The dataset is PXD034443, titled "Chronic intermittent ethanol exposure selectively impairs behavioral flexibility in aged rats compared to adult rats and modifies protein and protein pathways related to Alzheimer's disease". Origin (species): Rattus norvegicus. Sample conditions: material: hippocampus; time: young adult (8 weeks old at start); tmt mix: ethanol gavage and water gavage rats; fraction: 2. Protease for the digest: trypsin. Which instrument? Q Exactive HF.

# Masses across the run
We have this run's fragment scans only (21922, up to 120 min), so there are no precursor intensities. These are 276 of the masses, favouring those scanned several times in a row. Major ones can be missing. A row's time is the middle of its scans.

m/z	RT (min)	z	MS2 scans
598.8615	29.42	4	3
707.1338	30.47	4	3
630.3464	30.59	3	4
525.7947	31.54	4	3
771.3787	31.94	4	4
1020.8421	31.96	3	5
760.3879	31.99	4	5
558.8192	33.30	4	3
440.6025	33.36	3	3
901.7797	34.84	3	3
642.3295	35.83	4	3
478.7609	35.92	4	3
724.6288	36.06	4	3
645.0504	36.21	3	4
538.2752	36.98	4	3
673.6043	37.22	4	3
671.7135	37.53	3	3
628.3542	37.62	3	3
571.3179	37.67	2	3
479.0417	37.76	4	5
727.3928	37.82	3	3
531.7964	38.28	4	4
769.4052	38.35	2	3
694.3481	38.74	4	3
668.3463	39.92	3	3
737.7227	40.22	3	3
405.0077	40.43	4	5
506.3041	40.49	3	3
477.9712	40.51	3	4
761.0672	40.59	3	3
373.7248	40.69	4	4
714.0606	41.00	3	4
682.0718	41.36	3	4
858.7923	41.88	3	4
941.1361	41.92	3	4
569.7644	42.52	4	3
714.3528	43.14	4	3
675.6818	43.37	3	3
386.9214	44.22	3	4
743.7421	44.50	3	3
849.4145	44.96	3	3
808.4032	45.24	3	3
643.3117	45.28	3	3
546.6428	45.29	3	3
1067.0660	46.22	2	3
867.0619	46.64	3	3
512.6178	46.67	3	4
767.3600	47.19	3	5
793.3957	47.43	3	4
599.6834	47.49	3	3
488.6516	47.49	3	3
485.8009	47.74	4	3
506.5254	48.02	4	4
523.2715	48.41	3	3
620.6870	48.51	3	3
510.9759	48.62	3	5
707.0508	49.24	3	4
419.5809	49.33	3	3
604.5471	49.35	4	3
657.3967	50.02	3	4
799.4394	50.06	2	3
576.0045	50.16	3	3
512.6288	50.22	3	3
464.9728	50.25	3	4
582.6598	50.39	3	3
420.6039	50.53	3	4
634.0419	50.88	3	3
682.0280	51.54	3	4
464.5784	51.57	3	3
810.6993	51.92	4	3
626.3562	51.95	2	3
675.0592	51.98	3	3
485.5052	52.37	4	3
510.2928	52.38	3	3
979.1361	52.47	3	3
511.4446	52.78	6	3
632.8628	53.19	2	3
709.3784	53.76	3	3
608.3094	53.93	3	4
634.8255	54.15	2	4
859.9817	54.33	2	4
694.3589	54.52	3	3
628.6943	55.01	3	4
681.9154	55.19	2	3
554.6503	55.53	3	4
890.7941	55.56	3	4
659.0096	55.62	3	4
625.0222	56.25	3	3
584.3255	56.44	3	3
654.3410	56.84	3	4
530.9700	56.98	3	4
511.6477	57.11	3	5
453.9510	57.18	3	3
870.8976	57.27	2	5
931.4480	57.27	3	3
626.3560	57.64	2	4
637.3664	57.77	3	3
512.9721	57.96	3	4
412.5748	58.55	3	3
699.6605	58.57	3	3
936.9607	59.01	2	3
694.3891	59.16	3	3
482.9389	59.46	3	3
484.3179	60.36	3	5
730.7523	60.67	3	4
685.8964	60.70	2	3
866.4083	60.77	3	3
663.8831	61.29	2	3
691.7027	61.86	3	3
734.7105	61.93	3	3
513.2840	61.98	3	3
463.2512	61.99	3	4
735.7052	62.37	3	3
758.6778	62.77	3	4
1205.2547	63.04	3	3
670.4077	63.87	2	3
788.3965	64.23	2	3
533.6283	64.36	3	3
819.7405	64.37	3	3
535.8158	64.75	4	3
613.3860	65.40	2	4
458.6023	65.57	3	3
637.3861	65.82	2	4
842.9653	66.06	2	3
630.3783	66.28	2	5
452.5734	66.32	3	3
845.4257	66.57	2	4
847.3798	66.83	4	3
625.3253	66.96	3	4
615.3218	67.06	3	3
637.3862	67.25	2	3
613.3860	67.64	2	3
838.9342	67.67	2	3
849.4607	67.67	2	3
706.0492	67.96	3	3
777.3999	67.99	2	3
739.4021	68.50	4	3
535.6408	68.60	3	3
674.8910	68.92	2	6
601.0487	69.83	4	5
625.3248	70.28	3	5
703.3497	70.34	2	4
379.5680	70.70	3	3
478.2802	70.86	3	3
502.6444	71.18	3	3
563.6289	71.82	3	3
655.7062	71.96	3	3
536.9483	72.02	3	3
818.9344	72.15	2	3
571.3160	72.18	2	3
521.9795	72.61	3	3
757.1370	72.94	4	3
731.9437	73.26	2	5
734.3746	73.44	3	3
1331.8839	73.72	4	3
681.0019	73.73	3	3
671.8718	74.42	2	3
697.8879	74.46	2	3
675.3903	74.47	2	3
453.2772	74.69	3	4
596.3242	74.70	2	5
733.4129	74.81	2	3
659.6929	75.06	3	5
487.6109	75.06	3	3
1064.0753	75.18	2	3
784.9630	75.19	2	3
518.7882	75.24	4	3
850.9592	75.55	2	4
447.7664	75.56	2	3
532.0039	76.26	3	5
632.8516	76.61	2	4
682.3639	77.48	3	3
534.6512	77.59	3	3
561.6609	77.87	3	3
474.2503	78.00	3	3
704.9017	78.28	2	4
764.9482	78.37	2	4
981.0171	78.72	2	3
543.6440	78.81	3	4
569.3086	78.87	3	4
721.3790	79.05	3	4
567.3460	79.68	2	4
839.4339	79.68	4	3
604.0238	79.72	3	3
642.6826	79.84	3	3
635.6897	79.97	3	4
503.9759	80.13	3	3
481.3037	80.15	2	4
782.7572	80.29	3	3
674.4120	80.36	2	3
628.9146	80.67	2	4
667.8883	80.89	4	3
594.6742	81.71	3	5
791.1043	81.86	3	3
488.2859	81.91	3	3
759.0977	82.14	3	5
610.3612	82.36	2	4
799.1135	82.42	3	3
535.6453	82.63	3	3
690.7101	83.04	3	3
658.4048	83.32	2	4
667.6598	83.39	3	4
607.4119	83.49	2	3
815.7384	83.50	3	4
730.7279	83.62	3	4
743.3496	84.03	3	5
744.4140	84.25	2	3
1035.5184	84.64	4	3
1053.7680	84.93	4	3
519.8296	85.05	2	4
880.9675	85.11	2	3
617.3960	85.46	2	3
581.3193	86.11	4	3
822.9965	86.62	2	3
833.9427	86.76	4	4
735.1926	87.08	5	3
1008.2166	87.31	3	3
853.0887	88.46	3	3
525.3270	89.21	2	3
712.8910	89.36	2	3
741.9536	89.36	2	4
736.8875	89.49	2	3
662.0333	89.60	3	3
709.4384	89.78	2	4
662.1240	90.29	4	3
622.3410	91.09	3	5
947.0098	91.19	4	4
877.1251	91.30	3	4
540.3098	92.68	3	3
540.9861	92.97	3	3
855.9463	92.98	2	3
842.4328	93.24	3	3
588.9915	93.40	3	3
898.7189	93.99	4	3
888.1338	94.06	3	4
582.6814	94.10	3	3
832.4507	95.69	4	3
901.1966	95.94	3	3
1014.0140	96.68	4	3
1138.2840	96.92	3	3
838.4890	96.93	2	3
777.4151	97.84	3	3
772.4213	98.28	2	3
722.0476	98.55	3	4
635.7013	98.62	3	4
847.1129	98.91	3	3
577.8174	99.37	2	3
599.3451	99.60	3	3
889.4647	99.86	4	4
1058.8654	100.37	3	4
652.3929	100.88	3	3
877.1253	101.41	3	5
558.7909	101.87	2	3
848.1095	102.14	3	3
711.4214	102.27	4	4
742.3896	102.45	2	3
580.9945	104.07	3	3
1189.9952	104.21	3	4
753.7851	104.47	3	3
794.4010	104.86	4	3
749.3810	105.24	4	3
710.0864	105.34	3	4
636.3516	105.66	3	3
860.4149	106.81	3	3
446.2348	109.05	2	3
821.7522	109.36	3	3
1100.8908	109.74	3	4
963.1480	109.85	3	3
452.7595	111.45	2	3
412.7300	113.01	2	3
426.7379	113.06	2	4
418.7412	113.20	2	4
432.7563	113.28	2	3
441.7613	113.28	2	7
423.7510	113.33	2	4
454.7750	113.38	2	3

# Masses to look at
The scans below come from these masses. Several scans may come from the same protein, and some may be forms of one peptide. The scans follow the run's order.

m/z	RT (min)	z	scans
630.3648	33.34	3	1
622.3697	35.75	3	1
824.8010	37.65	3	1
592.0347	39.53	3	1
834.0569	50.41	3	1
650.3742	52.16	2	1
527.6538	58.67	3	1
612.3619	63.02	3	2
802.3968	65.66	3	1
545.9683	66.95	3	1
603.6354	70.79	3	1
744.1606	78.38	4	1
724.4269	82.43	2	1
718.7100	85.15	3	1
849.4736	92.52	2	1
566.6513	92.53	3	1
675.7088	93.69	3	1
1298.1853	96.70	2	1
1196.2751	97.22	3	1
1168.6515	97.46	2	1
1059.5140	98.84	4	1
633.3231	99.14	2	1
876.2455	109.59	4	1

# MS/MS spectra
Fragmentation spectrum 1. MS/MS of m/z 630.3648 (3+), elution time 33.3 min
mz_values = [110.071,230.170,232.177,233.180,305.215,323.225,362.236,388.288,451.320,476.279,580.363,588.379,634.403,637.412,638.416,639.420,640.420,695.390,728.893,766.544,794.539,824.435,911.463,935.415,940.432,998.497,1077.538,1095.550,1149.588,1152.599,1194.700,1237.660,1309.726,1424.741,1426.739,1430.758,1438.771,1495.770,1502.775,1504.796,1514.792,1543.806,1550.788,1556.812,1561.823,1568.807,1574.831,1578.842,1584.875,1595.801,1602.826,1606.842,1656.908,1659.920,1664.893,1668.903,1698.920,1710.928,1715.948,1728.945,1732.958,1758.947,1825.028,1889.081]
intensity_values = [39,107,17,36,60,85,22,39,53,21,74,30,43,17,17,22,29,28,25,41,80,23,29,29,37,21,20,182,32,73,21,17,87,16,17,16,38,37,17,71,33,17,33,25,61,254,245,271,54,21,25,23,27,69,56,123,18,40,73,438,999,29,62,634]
What each peak is: intact tag at 305.215 | b(1) at 362.236 | y(1) at 451.320 | y(2) at 580.363 | y(3) at 695.390 | a(2) at 766.544 | b(2) at 794.539 | y(4) at 824.435 | y(5) at 911.463 | y(6) at 998.497 | y(7)-H2O at 1077.538 | y(7) at 1095.550 | b(6) at 1194.700 | b(7) at 1309.726 | b(8) at 1438.771 | prec at 1889.081
Best hit: [TMTpro]-GK[TMTpro]PSSEDEK[TMTpro] - 90%

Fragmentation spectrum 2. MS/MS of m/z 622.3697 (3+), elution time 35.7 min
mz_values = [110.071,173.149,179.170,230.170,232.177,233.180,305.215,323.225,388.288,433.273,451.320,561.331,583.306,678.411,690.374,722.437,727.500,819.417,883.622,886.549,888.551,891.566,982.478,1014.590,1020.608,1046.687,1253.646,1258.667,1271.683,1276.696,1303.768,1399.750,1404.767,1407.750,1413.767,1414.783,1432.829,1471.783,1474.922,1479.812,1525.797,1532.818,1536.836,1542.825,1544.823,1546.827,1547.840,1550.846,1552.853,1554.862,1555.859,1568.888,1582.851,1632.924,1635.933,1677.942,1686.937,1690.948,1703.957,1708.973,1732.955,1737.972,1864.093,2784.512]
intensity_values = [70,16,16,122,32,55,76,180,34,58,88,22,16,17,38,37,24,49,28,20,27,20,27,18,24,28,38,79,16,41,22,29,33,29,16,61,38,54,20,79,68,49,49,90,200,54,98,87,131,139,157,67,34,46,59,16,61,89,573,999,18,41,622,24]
What each peak is: intact tag at 305.215 | b(1) at 433.273 | y(1) at 451.320 | b(2) at 561.331 | b(3) at 690.374 | b(4) at 819.417 | y(2) at 883.622 | b(5) at 982.478 | y(3) at 1046.687 | b(6) at 1414.783 | y(6) at 1432.829
Best hit: [TMTpro]-QQEEYK[TMTpro]K[TMTpro] - 90%

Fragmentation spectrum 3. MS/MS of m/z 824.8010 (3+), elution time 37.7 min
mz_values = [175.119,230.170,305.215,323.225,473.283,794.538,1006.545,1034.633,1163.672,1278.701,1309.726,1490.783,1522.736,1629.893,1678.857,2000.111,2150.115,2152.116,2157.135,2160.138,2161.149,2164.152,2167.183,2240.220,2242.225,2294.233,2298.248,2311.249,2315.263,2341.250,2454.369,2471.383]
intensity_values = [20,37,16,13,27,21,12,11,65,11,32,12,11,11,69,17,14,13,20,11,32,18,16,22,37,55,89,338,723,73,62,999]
Compared with scan 1, the neutral mass is about 583.31 Da heavier. Shared peaks include that scan's b(2) and b(7). Moved by the same mass: that scan's y(1) to 1034.633 (y(7) here), y(2) to 1163.672 (y(8) here), y(3) to 1278.701 (y(9) here), y(7) to 1678.857 (y(13) here).
What each peak is: y(1) at 175.119 | intact tag at 305.215 | y(5) at 473.283 | b(2) at 794.538 | y(7) at 1034.633 | y(8) at 1163.672 | y(9) at 1278.701 | b(7) at 1309.726 | y(13) at 1678.857 | b(10) at 2000.111 | b(13)-H2O at 2167.183
Best hit: [TMTpro]-GK[TMTpro]PSSEDEK[TMTpro]EAGGLR - 90%

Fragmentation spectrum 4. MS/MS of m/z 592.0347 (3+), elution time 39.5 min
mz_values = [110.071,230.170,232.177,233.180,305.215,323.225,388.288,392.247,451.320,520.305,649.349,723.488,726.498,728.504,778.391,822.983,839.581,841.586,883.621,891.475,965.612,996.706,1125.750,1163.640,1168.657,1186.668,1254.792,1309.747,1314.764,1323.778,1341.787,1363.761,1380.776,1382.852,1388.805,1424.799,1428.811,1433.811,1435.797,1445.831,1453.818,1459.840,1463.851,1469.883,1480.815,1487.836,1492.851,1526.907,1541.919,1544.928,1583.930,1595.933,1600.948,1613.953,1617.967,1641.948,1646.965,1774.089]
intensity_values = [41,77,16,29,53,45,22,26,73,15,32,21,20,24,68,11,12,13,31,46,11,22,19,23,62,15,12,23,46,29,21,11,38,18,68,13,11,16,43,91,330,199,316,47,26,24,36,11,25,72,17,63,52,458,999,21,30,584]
What each peak is: intact tag at 305.215 | b(1) at 392.247 | y(1) at 451.320 | b(2) at 520.305 | b(3) at 649.349 | b(4) at 778.391 | y(2) at 883.621 | b(5) at 891.475 | y(3) at 996.706 | y(4) at 1125.750 | y(5) at 1254.792 | b(6) at 1323.778 | y(6) at 1382.852 | prec at 1774.089
Best hit: [TMTpro]-SQEEIK[TMTpro]K[TMTpro] - 90%

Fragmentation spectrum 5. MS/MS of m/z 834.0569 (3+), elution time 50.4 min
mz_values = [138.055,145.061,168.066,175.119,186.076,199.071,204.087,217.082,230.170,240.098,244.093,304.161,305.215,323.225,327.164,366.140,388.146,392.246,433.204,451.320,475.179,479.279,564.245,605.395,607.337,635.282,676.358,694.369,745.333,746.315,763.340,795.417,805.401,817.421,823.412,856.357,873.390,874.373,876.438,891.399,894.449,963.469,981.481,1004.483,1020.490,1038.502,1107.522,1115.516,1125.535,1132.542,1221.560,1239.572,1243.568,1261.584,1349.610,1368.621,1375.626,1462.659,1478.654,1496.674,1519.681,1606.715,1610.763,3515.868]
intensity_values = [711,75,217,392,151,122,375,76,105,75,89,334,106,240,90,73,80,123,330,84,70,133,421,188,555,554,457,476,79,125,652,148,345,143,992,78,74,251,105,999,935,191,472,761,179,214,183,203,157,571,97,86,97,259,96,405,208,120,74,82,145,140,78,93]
What each peak is: SG internal at 145.061 | y(1) at 175.119 | SE-H2O internal at 199.071 | SE internal at 217.082 | NE internal at 244.093 | y(2) at 304.161 | intact tag at 305.215 | GSNE internal at 388.146 | b(1) at 392.246 | y(3) at 433.204 | b(2) at 479.279 | y(4) at 564.245 | b(3) at 607.337 | y(5) at 635.282 | b(4)-H2O at 676.358 | b(4) at 694.369 | y(6)-H2O at 745.333 | y(6)-NH3 at 746.315 | y(6) at 763.340 | a(5) at 795.417 | b(5)-H2O at 805.401 | b(5) at 823.412 | y(7)-H2O at 873.390 | y(7)-NH3 at 874.373 | b(6)-H2O at 876.438 | y(7) at 891.399 | b(6) at 894.449 | b(7)-H2O at 963.469 | b(7) at 981.481 | y(8) at 1004.483 | b(8)-H2O at 1020.490 | b(8) at 1038.502 | b(9)-H2O at 1107.522 | y(9)-NH3 at 1115.516 | b(9) at 1125.535 | y(9) at 1132.542 | b(10)-H2O at 1221.560 | b(10) at 1239.572 | y(10)-H2O at 1243.568 | y(10) at 1261.584 | b(11) at 1368.621 | y(11) at 1375.626 | y(12) at 1462.659 | b(12) at 1496.674 | y(13) at 1519.681 | y(14) at 1606.715
Best hit: [TMTpro]-SSQSEASGSNEQLQQAMEER - 99%

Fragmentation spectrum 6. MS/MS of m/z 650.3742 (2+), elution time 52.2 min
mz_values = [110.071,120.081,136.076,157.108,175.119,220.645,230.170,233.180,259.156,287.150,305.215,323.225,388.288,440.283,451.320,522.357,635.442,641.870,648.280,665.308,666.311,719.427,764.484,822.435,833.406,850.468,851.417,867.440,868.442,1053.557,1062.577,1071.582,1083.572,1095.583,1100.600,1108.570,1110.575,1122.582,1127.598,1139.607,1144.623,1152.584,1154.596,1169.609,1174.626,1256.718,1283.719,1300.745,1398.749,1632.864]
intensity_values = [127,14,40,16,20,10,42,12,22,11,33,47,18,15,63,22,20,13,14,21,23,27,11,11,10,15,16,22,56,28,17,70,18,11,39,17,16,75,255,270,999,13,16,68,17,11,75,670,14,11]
What each peak is: immonium F at 120.081 | b(2)-NH3 at 287.150 | intact tag at 305.215 | y(1) at 451.320 | y(2) at 522.357 | y(3) at 635.442 | b(5)-NH3 at 648.280 | b(5) at 665.308 | y(4) at 764.484
Best hit: RFTMELAK[TMTpro] - 80%

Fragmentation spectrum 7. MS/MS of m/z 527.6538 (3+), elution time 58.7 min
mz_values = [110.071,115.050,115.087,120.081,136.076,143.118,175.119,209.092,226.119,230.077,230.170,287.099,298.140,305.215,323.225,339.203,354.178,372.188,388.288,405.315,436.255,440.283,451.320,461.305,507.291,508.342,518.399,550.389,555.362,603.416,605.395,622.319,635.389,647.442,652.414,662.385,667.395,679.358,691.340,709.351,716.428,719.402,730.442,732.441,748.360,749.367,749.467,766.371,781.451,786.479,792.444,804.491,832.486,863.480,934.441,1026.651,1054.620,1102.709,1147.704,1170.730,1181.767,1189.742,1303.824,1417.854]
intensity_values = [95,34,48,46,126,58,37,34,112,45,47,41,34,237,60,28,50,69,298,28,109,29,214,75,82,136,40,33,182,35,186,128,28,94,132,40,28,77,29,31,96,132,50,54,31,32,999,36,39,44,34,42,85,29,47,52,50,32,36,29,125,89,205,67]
What each peak is: b(2) at 115.050 | y(1) at 175.119 | b(3) at 230.077 | b(4) at 287.099 | intact tag at 305.215 | y(5) at 555.362 | GLK[TMTpro] internal at 603.416 | y(6)-NH3 at 635.389 | y(6) at 652.414 | y(7)-NH3 at 732.441 | y(7) at 749.467 | a(6) at 804.491 | b(6) at 832.486 | y(8) at 1181.767
Best hit: GGDGLK[TMTpro]PPPIIGR - 99%

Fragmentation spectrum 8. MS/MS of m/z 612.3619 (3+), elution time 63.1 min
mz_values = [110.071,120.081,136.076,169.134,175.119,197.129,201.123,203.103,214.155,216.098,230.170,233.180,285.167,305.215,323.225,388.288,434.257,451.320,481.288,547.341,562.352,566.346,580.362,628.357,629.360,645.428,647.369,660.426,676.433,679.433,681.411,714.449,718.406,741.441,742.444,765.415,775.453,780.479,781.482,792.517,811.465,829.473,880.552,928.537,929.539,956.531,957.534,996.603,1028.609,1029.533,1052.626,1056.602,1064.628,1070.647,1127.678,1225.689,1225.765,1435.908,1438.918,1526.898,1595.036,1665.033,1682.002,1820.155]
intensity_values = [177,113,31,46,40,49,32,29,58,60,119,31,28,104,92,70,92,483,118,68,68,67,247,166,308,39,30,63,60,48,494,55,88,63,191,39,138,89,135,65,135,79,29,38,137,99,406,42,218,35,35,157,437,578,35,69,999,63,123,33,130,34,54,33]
What each peak is: immonium F at 120.081 | b(2) at 285.167 | intact tag at 305.215 | y(1) at 451.320 | b(4) at 481.288 | y(2)-H2O at 562.352 | y(2) at 580.362 | b(5) at 628.357 | y(3) at 681.411 | b(6) at 741.441 | y(4) at 780.479 | a(8) at 928.537 | b(8) at 956.531
Best hit: RQPVFISQVVTEK[TMTpro] - 99%

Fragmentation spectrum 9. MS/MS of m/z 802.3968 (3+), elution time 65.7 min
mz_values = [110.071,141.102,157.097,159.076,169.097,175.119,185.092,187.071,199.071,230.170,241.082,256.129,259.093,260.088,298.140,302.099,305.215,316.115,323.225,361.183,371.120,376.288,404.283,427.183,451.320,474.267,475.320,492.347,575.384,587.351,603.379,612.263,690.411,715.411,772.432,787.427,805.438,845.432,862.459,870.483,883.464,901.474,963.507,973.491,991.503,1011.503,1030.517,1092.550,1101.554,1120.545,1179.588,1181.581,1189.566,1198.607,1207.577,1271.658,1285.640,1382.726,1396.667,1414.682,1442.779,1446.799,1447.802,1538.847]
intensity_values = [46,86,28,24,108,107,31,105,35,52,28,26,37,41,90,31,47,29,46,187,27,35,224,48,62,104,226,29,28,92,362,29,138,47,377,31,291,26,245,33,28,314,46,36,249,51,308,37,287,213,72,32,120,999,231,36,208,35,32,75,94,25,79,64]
What each peak is: PA-CO internal at 141.102 | SP-CO internal at 157.097 | GE-CO internal at 159.076 | PA internal at 169.097 | y(1) at 175.119 | SP internal at 185.092 | GE internal at 187.071 | EE-H2O internal at 241.082 | SPA internal at 256.129 | EE internal at 259.093 | SDG internal at 260.088 | PAE internal at 298.140 | DGE internal at 302.099 | intact tag at 305.215 | GEE internal at 316.115 | y(3) at 361.183 | a(1) at 376.288 | b(1) at 404.283 | PAEE internal at 427.183 | y(4) at 474.267 | b(2) at 475.320 | a(3) at 575.384 | y(5) at 587.351 | b(3) at 603.379 | PAEEGQ internal at 612.263 | b(4) at 690.411 | y(6) at 715.411 | y(7) at 772.432 | b(5)-H2O at 787.427 | b(5) at 805.438 | b(6)-NH3 at 845.432 | b(6) at 862.459 | y(8)-H2O at 883.464 | y(8) at 901.474 | a(7) at 963.507 | b(7)-H2O at 973.491 | b(7) at 991.503 | y(9) at 1030.517 | a(8) at 1092.550 | y(10) at 1101.554 | b(8) at 1120.545 | a(9) at 1179.588 | y(11)-NH3 at 1181.581 | b(9)-H2O at 1189.566 | y(11) at 1198.607 | b(9) at 1207.577 | y(12) at 1285.640 | y(13)-H2O at 1396.667 | y(13) at 1414.682
Best hit: [TMTpro]-VAQSDGEESPAEEGQLLGER - 99%

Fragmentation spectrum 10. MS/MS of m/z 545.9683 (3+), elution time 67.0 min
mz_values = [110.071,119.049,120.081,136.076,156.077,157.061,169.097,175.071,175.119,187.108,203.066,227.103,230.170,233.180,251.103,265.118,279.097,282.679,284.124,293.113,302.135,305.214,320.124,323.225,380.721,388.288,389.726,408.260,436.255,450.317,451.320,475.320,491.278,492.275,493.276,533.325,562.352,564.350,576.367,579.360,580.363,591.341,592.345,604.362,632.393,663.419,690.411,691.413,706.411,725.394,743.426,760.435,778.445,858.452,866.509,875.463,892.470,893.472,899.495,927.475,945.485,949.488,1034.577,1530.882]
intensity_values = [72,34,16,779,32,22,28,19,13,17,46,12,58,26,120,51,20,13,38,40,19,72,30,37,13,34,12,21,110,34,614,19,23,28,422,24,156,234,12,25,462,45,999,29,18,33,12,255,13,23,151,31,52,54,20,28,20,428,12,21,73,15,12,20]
What each peak is: immonium Y at 136.076 | VS-H2O internal at 169.097 | SD-CO internal at 175.071 | VS internal at 187.108 | SD internal at 203.066 | DY-CO internal at 251.103 | YE-CO internal at 265.118 | DY internal at 279.097 | VSD-H2O internal at 284.124 | YE internal at 293.113 | VSD internal at 302.135 | intact tag at 305.214 | a(1) at 408.260 | b(1) at 436.255 | y(1) at 451.320 | b(2) at 493.276 | y(2)-H2O at 562.352 | a(3) at 564.350 | y(2) at 580.363 | b(3) at 592.345 | a(4) at 663.419 | b(4) at 691.413 | y(3) at 743.426 | b(5)-H2O at 760.435 | b(5) at 778.445 | y(4) at 858.452 | b(6)-H2O at 875.463 | b(6) at 893.472 | y(5)-H2O at 927.475 | y(5) at 945.485
Best hit: [TMTpro]-MGVVSDYEK[TMTpro] - 99%

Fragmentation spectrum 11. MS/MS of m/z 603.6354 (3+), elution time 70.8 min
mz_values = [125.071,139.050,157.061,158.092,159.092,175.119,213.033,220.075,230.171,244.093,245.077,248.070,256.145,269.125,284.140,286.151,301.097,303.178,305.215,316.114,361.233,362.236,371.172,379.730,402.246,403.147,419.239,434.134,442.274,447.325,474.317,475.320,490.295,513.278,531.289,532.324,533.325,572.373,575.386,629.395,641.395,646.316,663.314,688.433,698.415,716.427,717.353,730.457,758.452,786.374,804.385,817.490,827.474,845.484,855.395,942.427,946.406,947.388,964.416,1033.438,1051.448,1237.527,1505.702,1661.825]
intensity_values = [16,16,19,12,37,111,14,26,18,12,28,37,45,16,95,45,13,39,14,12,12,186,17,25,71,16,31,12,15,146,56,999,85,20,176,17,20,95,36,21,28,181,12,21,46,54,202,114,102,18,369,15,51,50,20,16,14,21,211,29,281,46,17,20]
What each peak is: y(1)-NH3 at 158.092 | immonium W at 159.092 | y(1) at 175.119 | SC[Carbamidomethyl]-CO internal at 220.075 | DE internal at 245.077 | SC[Carbamidomethyl] internal at 248.070 | PW-CO internal at 256.145 | PW internal at 284.140 | y(2)-NH3 at 286.151 | y(2) at 303.178 | intact tag at 305.215 | ADE internal at 316.114 | b(1) at 362.236 | PWS internal at 371.172 | y(3) at 402.246 | SADE internal at 403.147 | C[Carbamidomethyl]SAD internal at 434.134 | a(2) at 447.325 | b(2) at 475.320 | y(4)-H2O at 513.278 | y(4) at 531.289 | b(3) at 572.373 | y(5) at 646.316 | y(6) at 717.353 | a(4) at 730.457 | b(4) at 758.452 | y(7)-H2O at 786.374 | y(7) at 804.385 | a(5) at 817.490 | b(5)-H2O at 827.474 | b(5) at 845.484 | y(8)-H2O at 946.406 | y(8)-NH3 at 947.388 | y(8) at 964.416 | y(9)-H2O at 1033.438 | y(9) at 1051.448 | y(10) at 1237.527
Best hit: [TMTpro]-GLPWSC[Carbamidomethyl]SADEVQR - 99%

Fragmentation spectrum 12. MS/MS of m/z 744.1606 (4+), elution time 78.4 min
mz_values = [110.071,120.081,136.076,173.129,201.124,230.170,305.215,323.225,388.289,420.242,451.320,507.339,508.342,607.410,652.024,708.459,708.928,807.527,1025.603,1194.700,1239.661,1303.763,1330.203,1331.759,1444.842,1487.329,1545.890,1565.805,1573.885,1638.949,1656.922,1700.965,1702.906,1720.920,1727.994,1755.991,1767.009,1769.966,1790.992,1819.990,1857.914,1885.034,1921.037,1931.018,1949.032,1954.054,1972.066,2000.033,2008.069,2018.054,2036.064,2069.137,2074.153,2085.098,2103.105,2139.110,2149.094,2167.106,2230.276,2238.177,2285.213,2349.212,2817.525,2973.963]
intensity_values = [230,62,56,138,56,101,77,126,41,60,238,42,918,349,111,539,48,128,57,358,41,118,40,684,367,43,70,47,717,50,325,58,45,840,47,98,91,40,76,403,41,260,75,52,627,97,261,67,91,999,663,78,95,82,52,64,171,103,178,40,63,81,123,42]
What each peak is: immonium H at 110.071 | VT-CO internal at 173.129 | VT internal at 201.124 | intact tag at 305.215 | b(1) at 420.242 | y(1) at 451.320 | y(2) at 508.342 | y(3) at 607.410 | y(4) at 708.459 | y(5) at 807.527 | y(7) at 1025.603 | b(5) at 1194.700 | a(6) at 1303.763 | b(6) at 1331.759 | b(7) at 1444.842 | a(8) at 1545.890 | b(8) at 1573.885 | b(9)-CH4SO at 1656.922 | b(9)-H2O at 1702.906 | b(9) at 1720.920 | b(10)-CH4SO at 1755.991 | b(10) at 1819.990 | b(11)-CH4SO at 1885.034 | a(11) at 1921.037 | b(11)-H2O at 1931.018 | b(11) at 1949.032 | b(12)-CH4SO at 1972.066 | a(12) at 2008.069 | b(12)-H2O at 2018.054 | b(12) at 2036.064 | b(13)-CH4SO at 2103.105 | a(13) at 2139.110 | b(13)-H2O at 2149.094 | b(13) at 2167.106 | b(15)-H2O at 2349.212
Best hit: [TMTpro]-DLNK[TMTpro]DHIEM[Oxidation]VESMVTVGK[TMTpro] - 98%

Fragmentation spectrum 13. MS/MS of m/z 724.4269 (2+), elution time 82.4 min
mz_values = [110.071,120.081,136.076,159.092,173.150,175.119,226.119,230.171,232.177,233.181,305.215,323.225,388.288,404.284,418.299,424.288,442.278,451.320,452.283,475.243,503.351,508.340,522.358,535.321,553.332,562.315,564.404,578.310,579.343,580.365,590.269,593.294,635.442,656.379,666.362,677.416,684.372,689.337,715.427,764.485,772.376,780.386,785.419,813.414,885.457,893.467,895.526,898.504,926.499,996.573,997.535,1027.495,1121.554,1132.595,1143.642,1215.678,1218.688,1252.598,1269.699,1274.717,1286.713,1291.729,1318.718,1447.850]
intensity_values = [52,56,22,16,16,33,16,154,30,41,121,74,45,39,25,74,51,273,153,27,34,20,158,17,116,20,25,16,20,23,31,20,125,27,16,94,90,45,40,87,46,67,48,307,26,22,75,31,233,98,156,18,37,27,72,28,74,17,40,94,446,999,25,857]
What each peak is: immonium F at 120.081 | intact tag at 305.215 | a(1) at 424.288 | y(1) at 451.320 | b(1) at 452.283 | y(2) at 522.358 | b(2)-H2O at 535.321 | b(2) at 553.332 | y(3) at 635.442 | a(3) at 656.379 | b(3)-H2O at 666.362 | b(3) at 684.372 | prec-H2O^2+ at 715.427 | y(4) at 764.485 | a(4) at 785.419 | b(4) at 813.414 | y(5) at 895.526 | a(5) at 898.504 | b(5) at 926.499 | y(6) at 996.573 | b(6) at 997.535 | prec at 1447.850
Best hit: [TMTpro]-FTMELAK[TMTpro] - 99%

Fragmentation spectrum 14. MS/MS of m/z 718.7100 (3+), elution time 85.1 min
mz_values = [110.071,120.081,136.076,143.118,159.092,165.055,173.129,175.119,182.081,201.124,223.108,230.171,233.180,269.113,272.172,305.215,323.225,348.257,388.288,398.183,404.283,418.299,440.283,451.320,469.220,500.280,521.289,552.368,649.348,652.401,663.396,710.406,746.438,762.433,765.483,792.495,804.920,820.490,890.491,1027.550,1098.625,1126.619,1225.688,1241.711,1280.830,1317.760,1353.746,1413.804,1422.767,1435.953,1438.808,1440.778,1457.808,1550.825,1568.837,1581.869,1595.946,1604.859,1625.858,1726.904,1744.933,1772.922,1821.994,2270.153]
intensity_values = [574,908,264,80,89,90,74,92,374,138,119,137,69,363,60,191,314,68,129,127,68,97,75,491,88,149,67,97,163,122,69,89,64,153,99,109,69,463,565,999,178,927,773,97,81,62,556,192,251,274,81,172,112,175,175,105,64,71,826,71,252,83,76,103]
What each peak is: immonium H at 110.071 | immonium F at 120.081 | immonium Y at 136.076 | IS-CO internal at 173.129 | y(1) at 182.081 | IS internal at 201.124 | y(2) at 269.113 | intact tag at 305.215 | b(2) at 521.289 | b(3) at 649.348 | b(4) at 762.433 | b(12)-NH3^2+ at 804.920 | b(5) at 890.491 | b(6) at 1027.550 | a(7) at 1098.625 | b(7) at 1126.619 | b(8) at 1225.688 | b(9) at 1353.746 | b(10)-H2O at 1422.767 | b(10) at 1440.778 | b(11)-H2O at 1550.825 | b(11) at 1568.837 | b(12) at 1625.858 | a(13) at 1744.933 | b(13) at 1772.922
Best hit: [TMTpro]-SEQLQHVVQSQGFISY - 99%

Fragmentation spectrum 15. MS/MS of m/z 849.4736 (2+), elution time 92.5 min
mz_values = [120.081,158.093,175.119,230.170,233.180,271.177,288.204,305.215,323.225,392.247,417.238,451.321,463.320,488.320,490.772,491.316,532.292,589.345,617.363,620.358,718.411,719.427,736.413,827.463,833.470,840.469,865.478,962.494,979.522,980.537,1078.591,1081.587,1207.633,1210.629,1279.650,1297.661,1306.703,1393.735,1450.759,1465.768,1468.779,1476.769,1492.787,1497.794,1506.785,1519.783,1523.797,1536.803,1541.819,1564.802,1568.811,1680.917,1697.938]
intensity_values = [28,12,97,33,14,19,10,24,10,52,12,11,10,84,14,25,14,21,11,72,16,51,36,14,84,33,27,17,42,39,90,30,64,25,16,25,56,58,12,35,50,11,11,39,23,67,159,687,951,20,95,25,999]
What each peak is: immonium F at 120.081 | y(1)-NH3 at 158.093 | y(1) at 175.119 | y(2)-NH3 at 271.177 | y(2) at 288.204 | intact tag at 305.215 | b(1) at 392.247 | a(2) at 463.320 | y(4) at 488.320 | b(2) at 491.316 | y(5) at 617.363 | b(3) at 620.358 | y(6) at 718.411 | b(4) at 719.427 | b(5) at 833.470 | prec-H2O^2+ at 840.469 | y(7) at 865.478 | y(8)-NH3 at 962.494 | y(8) at 979.522 | b(6) at 980.537 | y(9) at 1078.591 | b(7) at 1081.587 | y(10) at 1207.633 | b(8) at 1210.629 | b(9)-H2O at 1279.650 | b(9) at 1297.661 | y(11) at 1306.703 | prec at 1697.938
Best hit: [TMTpro]-SVEVNFTESLLR - 99%

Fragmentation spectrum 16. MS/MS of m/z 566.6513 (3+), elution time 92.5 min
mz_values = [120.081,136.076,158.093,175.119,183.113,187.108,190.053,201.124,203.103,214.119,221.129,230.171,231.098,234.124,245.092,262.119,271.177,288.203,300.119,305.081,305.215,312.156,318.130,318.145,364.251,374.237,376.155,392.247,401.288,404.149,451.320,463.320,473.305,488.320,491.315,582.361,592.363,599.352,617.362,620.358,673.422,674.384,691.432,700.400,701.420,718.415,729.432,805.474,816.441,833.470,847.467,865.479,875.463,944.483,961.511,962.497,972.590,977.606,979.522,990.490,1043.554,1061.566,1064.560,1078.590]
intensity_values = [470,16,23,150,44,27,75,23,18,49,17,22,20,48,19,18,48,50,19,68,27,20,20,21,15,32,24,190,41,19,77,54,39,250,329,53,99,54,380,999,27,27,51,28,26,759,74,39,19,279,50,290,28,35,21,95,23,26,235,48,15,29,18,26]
The same neutral mass as scan 15, in a different charge state and at about the same time. Shared peaks include scan 15's y(1), y(2), y(4), y(5), y(6), y(7), y(8) and y(9).
What each peak is: immonium F at 120.081 | y(1)-NH3 at 158.093 | y(1) at 175.119 | SL-H2O internal at 183.113 | SL internal at 201.124 | TE-CO internal at 203.103 | VN internal at 214.119 | TE internal at 231.098 | NF-CO internal at 234.124 | NF internal at 262.119 | y(2)-NH3 at 271.177 | y(2) at 288.203 | TES-H2O internal at 300.119 | intact tag at 305.215 | TES internal at 318.130 | a(1) at 364.251 | b(1) at 392.247 | y(3) at 401.288 | a(2) at 463.320 | b(2)-H2O at 473.305 | y(4) at 488.320 | b(2) at 491.315 | a(3) at 592.363 | y(5)-H2O at 599.352 | y(5) at 617.362 | b(3) at 620.358 | y(6)-H2O at 700.400 | b(4)-H2O at 701.420 | y(6) at 718.415 | a(5) at 805.474 | b(5)-NH3 at 816.441 | b(5) at 833.470 | y(7)-H2O at 847.467 | y(7) at 865.479 | y(8)-H2O at 961.511 | y(8)-NH3 at 962.497 | y(8) at 979.522 | y(9)-NH3 at 1061.566 | b(7)-NH3 at 1064.560 | y(9) at 1078.590
Best hit: [TMTpro]-SVEVNFTESLLR - 99%

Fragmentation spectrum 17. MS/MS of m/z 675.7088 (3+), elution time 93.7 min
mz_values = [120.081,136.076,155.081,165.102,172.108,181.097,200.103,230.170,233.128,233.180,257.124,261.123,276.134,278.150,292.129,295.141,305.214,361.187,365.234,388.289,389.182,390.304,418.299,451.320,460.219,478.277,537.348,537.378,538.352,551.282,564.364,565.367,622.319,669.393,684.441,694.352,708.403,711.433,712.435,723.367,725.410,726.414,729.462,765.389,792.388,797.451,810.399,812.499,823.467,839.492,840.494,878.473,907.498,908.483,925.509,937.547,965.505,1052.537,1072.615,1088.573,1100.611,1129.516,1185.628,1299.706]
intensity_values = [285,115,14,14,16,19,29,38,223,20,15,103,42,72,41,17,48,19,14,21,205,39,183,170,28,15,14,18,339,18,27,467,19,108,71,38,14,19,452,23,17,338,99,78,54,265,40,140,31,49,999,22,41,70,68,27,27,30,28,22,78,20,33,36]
What each peak is: immonium F at 120.081 | immonium Y at 136.076 | QA-CO internal at 172.108 | QA internal at 200.103 | PY-CO internal at 233.128 | QAG internal at 257.124 | PY internal at 261.123 | FQ internal at 276.134 | YQ internal at 292.129 | intact tag at 305.214 | QPY internal at 389.182 | a(1) at 390.304 | b(1) at 418.299 | y(1) at 451.320 | PYQA internal at 460.219 | y(2) at 538.352 | b(2) at 565.367 | y(3) at 669.393 | a(3) at 684.441 | y(4)-H2O at 708.403 | b(3) at 712.435 | y(4) at 726.414 | y(5) at 797.451 | a(4) at 812.499 | b(4)-NH3 at 823.467 | b(4) at 840.494 | y(6)-H2O at 907.498 | y(6)-NH3 at 908.483 | y(6) at 925.509 | b(5) at 937.547 | a(6) at 1072.615 | y(7) at 1088.573 | b(6) at 1100.611 | y(8) at 1185.628 | b(8) at 1299.706
Best hit: [TMTpro]-LFFQPYQAGMSK[TMTpro] - 99%

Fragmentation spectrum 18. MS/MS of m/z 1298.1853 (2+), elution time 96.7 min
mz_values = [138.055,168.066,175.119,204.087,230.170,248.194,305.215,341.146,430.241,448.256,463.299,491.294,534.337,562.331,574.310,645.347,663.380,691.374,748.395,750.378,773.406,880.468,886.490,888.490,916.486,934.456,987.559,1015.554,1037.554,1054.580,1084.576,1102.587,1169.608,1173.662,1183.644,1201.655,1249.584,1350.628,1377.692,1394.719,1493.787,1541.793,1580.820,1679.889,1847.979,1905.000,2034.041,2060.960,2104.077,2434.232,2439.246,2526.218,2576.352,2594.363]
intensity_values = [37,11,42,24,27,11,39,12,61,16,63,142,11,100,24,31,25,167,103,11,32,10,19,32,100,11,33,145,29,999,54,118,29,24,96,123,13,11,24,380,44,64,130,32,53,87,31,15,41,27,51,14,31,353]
What each peak is: y(1) at 175.119 | intact tag at 305.215 | PQD internal at 341.146 | a(1) at 463.299 | b(1) at 491.294 | a(2) at 534.337 | b(2) at 562.331 | y(5) at 574.310 | y(6) at 645.347 | a(3) at 663.380 | b(3) at 691.374 | b(4) at 748.395 | y(7) at 773.406 | y(8) at 886.490 | a(6) at 888.490 | b(6) at 916.486 | a(7) at 987.559 | b(7) at 1015.554 | y(10)-NH3 at 1037.554 | y(10) at 1054.580 | b(8)-H2O at 1084.576 | b(8) at 1102.587 | y(11) at 1169.608 | a(9) at 1173.662 | b(9)-H2O at 1183.644 | b(9) at 1201.655 | y(13)-NH3 at 1377.692 | y(13) at 1394.719 | y(14) at 1493.787 | b(12) at 1541.793 | y(15) at 1580.820 | y(16) at 1679.889 | y(18) at 1847.979 | y(19) at 1905.000 | y(20) at 2034.041
Best hit: [TMTpro]-WAEGPAVSVPQDPALQAGGWVR - 99%

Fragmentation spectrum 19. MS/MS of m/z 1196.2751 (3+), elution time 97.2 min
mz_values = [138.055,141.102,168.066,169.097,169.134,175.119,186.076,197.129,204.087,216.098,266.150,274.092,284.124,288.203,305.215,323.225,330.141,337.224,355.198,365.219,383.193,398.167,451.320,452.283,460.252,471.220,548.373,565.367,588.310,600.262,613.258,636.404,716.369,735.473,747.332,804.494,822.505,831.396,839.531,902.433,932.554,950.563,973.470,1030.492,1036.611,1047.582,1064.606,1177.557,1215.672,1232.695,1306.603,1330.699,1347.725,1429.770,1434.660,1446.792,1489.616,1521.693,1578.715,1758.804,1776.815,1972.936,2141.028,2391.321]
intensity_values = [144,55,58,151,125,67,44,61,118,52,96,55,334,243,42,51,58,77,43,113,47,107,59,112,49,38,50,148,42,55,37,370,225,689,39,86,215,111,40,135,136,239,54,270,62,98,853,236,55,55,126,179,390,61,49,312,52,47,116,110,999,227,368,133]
What each peak is: PA-CO internal at 141.102 | PA internal at 169.097 | VP-CO internal at 169.134 | y(1) at 175.119 | VP internal at 197.129 | SQ internal at 216.098 | PAP internal at 266.150 | PAD internal at 284.124 | y(2) at 288.203 | intact tag at 305.215 | SQN internal at 330.141 | VPTG internal at 355.198 | VPAP internal at 365.219 | PADV internal at 383.193 | NPAD internal at 398.167 | b(1) at 452.283 | y(4) at 460.252 | PTGSQ internal at 471.220 | b(2) at 565.367 | y(5) at 588.310 | PTGSQE internal at 600.262 | b(3) at 636.404 | y(6) at 716.369 | b(4) at 735.473 | b(5)-H2O at 804.494 | b(5) at 822.505 | y(7) at 831.396 | y(8) at 902.433 | b(6)-H2O at 932.554 | b(6) at 950.563 | y(9) at 973.470 | y(10) at 1030.492 | a(7) at 1036.611 | b(7)-NH3 at 1047.582 | b(7) at 1064.606 | y(11) at 1177.557 | b(9)-NH3 at 1215.672 | b(9) at 1232.695 | y(12) at 1306.603 | b(10)-NH3 at 1330.699 | b(10) at 1347.725 | b(11)-NH3 at 1429.770 | y(13) at 1434.660 | b(11) at 1446.792 | y(14) at 1521.693 | y(15) at 1578.715 | y(17)-H2O at 1758.804 | y(17) at 1776.815 | y(19) at 1972.936 | y(21) at 2141.028
Best hit: [TMTpro]-FLAVSQNPADVPAPVPTGSQEFGAADQQGDLR - 99%

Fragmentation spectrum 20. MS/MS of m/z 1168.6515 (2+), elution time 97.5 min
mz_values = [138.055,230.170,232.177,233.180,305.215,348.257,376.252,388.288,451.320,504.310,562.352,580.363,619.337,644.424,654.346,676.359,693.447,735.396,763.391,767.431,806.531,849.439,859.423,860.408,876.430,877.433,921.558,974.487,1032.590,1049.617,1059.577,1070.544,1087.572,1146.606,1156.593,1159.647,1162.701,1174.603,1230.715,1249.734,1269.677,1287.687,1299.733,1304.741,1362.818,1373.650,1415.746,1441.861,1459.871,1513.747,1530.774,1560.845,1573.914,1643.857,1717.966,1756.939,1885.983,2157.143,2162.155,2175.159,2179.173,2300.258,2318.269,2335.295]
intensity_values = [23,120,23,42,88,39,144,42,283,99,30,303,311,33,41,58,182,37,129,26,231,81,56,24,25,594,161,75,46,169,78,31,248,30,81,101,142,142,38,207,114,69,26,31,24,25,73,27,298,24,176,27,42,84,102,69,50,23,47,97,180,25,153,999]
What each peak is: intact tag at 305.215 | a(1) at 348.257 | b(1) at 376.252 | y(1) at 451.320 | b(2) at 504.310 | y(2)-H2O at 562.352 | y(2) at 580.363 | b(3) at 619.337 | PLSLQD internal at 654.346 | b(4) at 676.359 | y(3) at 693.447 | a(5) at 735.396 | b(5) at 763.391 | y(4) at 806.531 | a(6) at 849.439 | b(6)-H2O at 859.423 | b(6)-NH3 at 860.408 | b(6) at 877.433 | y(5) at 921.558 | b(7) at 974.487 | y(6)-NH3 at 1032.590 | y(6) at 1049.617 | a(8) at 1059.577 | b(8)-NH3 at 1070.544 | b(8) at 1087.572 | a(9) at 1146.606 | b(9)-H2O at 1156.593 | prec-H2O^2+ at 1159.647 | y(7) at 1162.701 | b(9) at 1174.603 | y(8) at 1249.734 | b(10)-H2O at 1269.677 | b(10) at 1287.687 | y(9) at 1362.818 | b(11) at 1415.746 | y(10)-H2O at 1441.861 | y(10) at 1459.871 | b(12)-NH3 at 1513.747 | b(12) at 1530.774 | y(11) at 1573.914 | b(13) at 1643.857 | y(13) at 1717.966 | b(14) at 1756.939 | b(15) at 1885.983
Best hit: [TMTpro]-AQDGSNPLSLQDLIEK[TMTpro] - 99%

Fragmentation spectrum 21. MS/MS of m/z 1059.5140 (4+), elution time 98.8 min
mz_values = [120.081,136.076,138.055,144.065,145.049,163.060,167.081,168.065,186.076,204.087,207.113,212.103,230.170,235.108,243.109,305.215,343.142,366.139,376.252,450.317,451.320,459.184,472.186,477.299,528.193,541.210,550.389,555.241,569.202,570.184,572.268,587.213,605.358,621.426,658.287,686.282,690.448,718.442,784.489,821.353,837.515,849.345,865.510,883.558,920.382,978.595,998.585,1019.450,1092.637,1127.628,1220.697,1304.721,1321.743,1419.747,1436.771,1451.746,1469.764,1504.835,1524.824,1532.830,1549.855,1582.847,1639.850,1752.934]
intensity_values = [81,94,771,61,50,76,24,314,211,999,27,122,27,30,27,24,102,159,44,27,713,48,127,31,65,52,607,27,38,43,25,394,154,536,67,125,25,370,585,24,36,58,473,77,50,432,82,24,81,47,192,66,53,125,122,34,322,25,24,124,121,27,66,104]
What each peak is: none
Best hit: unknown

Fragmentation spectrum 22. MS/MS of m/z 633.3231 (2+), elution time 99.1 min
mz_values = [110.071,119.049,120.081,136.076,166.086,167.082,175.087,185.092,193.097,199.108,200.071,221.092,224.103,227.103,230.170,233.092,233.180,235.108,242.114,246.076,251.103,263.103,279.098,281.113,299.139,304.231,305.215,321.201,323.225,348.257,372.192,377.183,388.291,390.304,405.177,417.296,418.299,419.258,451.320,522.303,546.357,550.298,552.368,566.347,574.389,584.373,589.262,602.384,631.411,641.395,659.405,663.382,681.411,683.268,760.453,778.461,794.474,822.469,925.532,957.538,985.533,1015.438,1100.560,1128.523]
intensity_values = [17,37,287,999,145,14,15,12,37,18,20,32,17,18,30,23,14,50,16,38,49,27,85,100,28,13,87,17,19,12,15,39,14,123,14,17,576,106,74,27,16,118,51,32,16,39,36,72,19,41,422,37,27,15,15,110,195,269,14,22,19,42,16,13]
What each peak is: immonium F at 120.081 | immonium Y at 136.076 | y(1) at 166.086 | PS-H2O internal at 167.082 | PS internal at 185.092 | GY-CO internal at 193.097 | GY internal at 221.092 | PSG-H2O internal at 224.103 | PSG internal at 242.114 | YD-CO internal at 251.103 | y(2)-H2O at 263.103 | YD internal at 279.098 | y(2) at 281.113 | intact tag at 305.215 | a(1) at 390.304 | PSGY internal at 405.177 | b(1) at 418.299 | a(3) at 574.389 | b(3)-H2O at 584.373 | b(3) at 602.384 | a(4) at 631.411 | b(4)-H2O at 641.395 | b(4) at 659.405 | PSGYYD internal at 683.268 | a(5) at 794.474 | b(5) at 822.469 | a(6) at 957.538 | b(6) at 985.533 | b(7) at 1100.560
Best hit: [TMTpro]-LPSGYYDF - 99%

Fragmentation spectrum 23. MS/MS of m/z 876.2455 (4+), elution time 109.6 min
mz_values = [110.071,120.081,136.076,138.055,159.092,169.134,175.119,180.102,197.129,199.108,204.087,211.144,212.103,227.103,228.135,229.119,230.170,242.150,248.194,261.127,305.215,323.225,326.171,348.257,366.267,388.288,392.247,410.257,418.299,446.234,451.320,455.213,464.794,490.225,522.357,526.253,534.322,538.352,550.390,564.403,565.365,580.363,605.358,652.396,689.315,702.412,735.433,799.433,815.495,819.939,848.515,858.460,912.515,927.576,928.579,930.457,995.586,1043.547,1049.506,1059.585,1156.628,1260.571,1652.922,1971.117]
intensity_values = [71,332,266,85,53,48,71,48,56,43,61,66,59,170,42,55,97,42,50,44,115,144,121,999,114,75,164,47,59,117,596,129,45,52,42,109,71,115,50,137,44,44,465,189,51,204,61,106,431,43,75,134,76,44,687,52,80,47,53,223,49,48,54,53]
What each peak is: immonium F at 120.081 | immonium Y at 136.076 | PE-CO internal at 199.108 | PL internal at 211.144 | PE internal at 227.103 | EV internal at 229.119 | LQ internal at 242.150 | LM[Oxidation] internal at 261.127 | intact tag at 305.215 | PEV internal at 326.171 | a(1) at 348.257 | y(1) at 451.320 | PEVE internal at 455.213 | PEVEA internal at 526.253 | b(3) at 534.322 | y(2) at 538.352 | b(4) at 605.358 | y(3) at 652.396 | PEVEAY internal at 689.315 | b(5) at 702.412 | y(4)-CH4SO at 735.433 | y(4) at 799.433 | b(6) at 815.495 | y(5)-CH4SO at 848.515 | y(5) at 912.515 | b(7) at 928.579 | y(6)-CH4SO at 995.586 | y(6) at 1059.585 | b(16) at 1971.117
Best hit: [TMTpro]-AASAPLLPEVEAYLQLLM[Oxidation]VIFLM[Oxidation]NSK[TMTpro] - 90%

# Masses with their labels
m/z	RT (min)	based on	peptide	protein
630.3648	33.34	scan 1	[TMTpro]-GK[TMTpro]PSSEDEK[TMTpro]	Slc39a7
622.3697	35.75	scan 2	[TMTpro]-QQEEYK[TMTpro]K[TMTpro]	Uba5
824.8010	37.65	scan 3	[TMTpro]-GK[TMTpro]PSSEDEK[TMTpro]EAGGLR	Slc39a7
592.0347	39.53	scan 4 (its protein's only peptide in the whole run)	[TMTpro]-SQEEIK[TMTpro]K[TMTpro]	Epb41 (rests on one peptide)
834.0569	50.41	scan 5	[TMTpro]-SSQSEASGSNEQLQQAMEER	Golga2
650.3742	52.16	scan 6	RFTMELAK[TMTpro] (uncertain)	Glud1, if the peptide is right
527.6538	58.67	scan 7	GGDGLK[TMTpro]PPPIIGR	Ola1
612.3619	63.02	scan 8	RQPVFISQVVTEK[TMTpro]	Sec31a
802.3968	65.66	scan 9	[TMTpro]-VAQSDGEESPAEEGQLLGER	Sec31a
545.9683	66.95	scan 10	[TMTpro]-MGVVSDYEK[TMTpro]	Uba5
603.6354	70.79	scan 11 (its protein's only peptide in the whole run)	[TMTpro]-GLPWSC[Carbamidomethyl]SADEVQR	Hnrnph1 (rests on one peptide)
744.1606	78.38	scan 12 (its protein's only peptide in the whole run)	[TMTpro]-DLNK[TMTpro]DHIEM[Oxidation]VESMVTVGK[TMTpro]	Hint3 (rests on one peptide)
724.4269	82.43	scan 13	[TMTpro]-FTMELAK[TMTpro]	Glud1
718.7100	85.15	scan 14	[TMTpro]-SEQLQHVVQSQGFISY	Sec31a
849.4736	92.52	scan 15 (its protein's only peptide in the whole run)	[TMTpro]-SVEVNFTESLLR	Pdcd10 (rests on one peptide)
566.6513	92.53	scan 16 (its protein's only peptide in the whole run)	[TMTpro]-SVEVNFTESLLR	Pdcd10 (rests on one peptide)
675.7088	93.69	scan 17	[TMTpro]-LFFQPYQAGMSK[TMTpro]	Uba5
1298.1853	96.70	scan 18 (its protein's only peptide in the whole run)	[TMTpro]-WAEGPAVSVPQDPALQAGGWVR	Dennd11 (rests on one peptide)
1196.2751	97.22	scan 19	[TMTpro]-FLAVSQNPADVPAPVPTGSQEFGAADQQGDLR	Golga2
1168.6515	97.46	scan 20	[TMTpro]-AQDGSNPLSLQDLIEK[TMTpro]	Sec31a
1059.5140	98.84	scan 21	unknown	-
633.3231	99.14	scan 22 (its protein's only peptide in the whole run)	[TMTpro]-LPSGYYDF	Rpn2 (rests on one peptide)
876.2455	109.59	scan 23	[TMTpro]-AASAPLLPEVEAYLQLLM[Oxidation]VIFLM[Oxidation]NSK[TMTpro]	Psmd3

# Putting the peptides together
- Scans 1 and 3: 2 peptides of Zinc transporter SLC39A7 (Slc39a7, Q6MGB4). These scans cover residues 272-286 of its 468 residues.
- Scans 2, 10 and 17: 3 peptides of Ubiquitin-like modifier-activating enzyme 5 (Uba5, Q5M7A4). These scans cover residues 60-68, 114-125 and 309-315 of its 403 residues.
- Scans 5 and 19: 2 peptides of Golgin subfamily A member 2 (Golga2, Q62839). These scans cover residues 353-372 and 899-930 of its 998 residues.
- Scans 8, 9, 14 and 20: 4 peptides of Protein transport protein Sec31A (Sec31a, Q9Z2Q1). These scans cover residues 423-435, 441-456, 523-542 and 708-723 of its 1249 residues.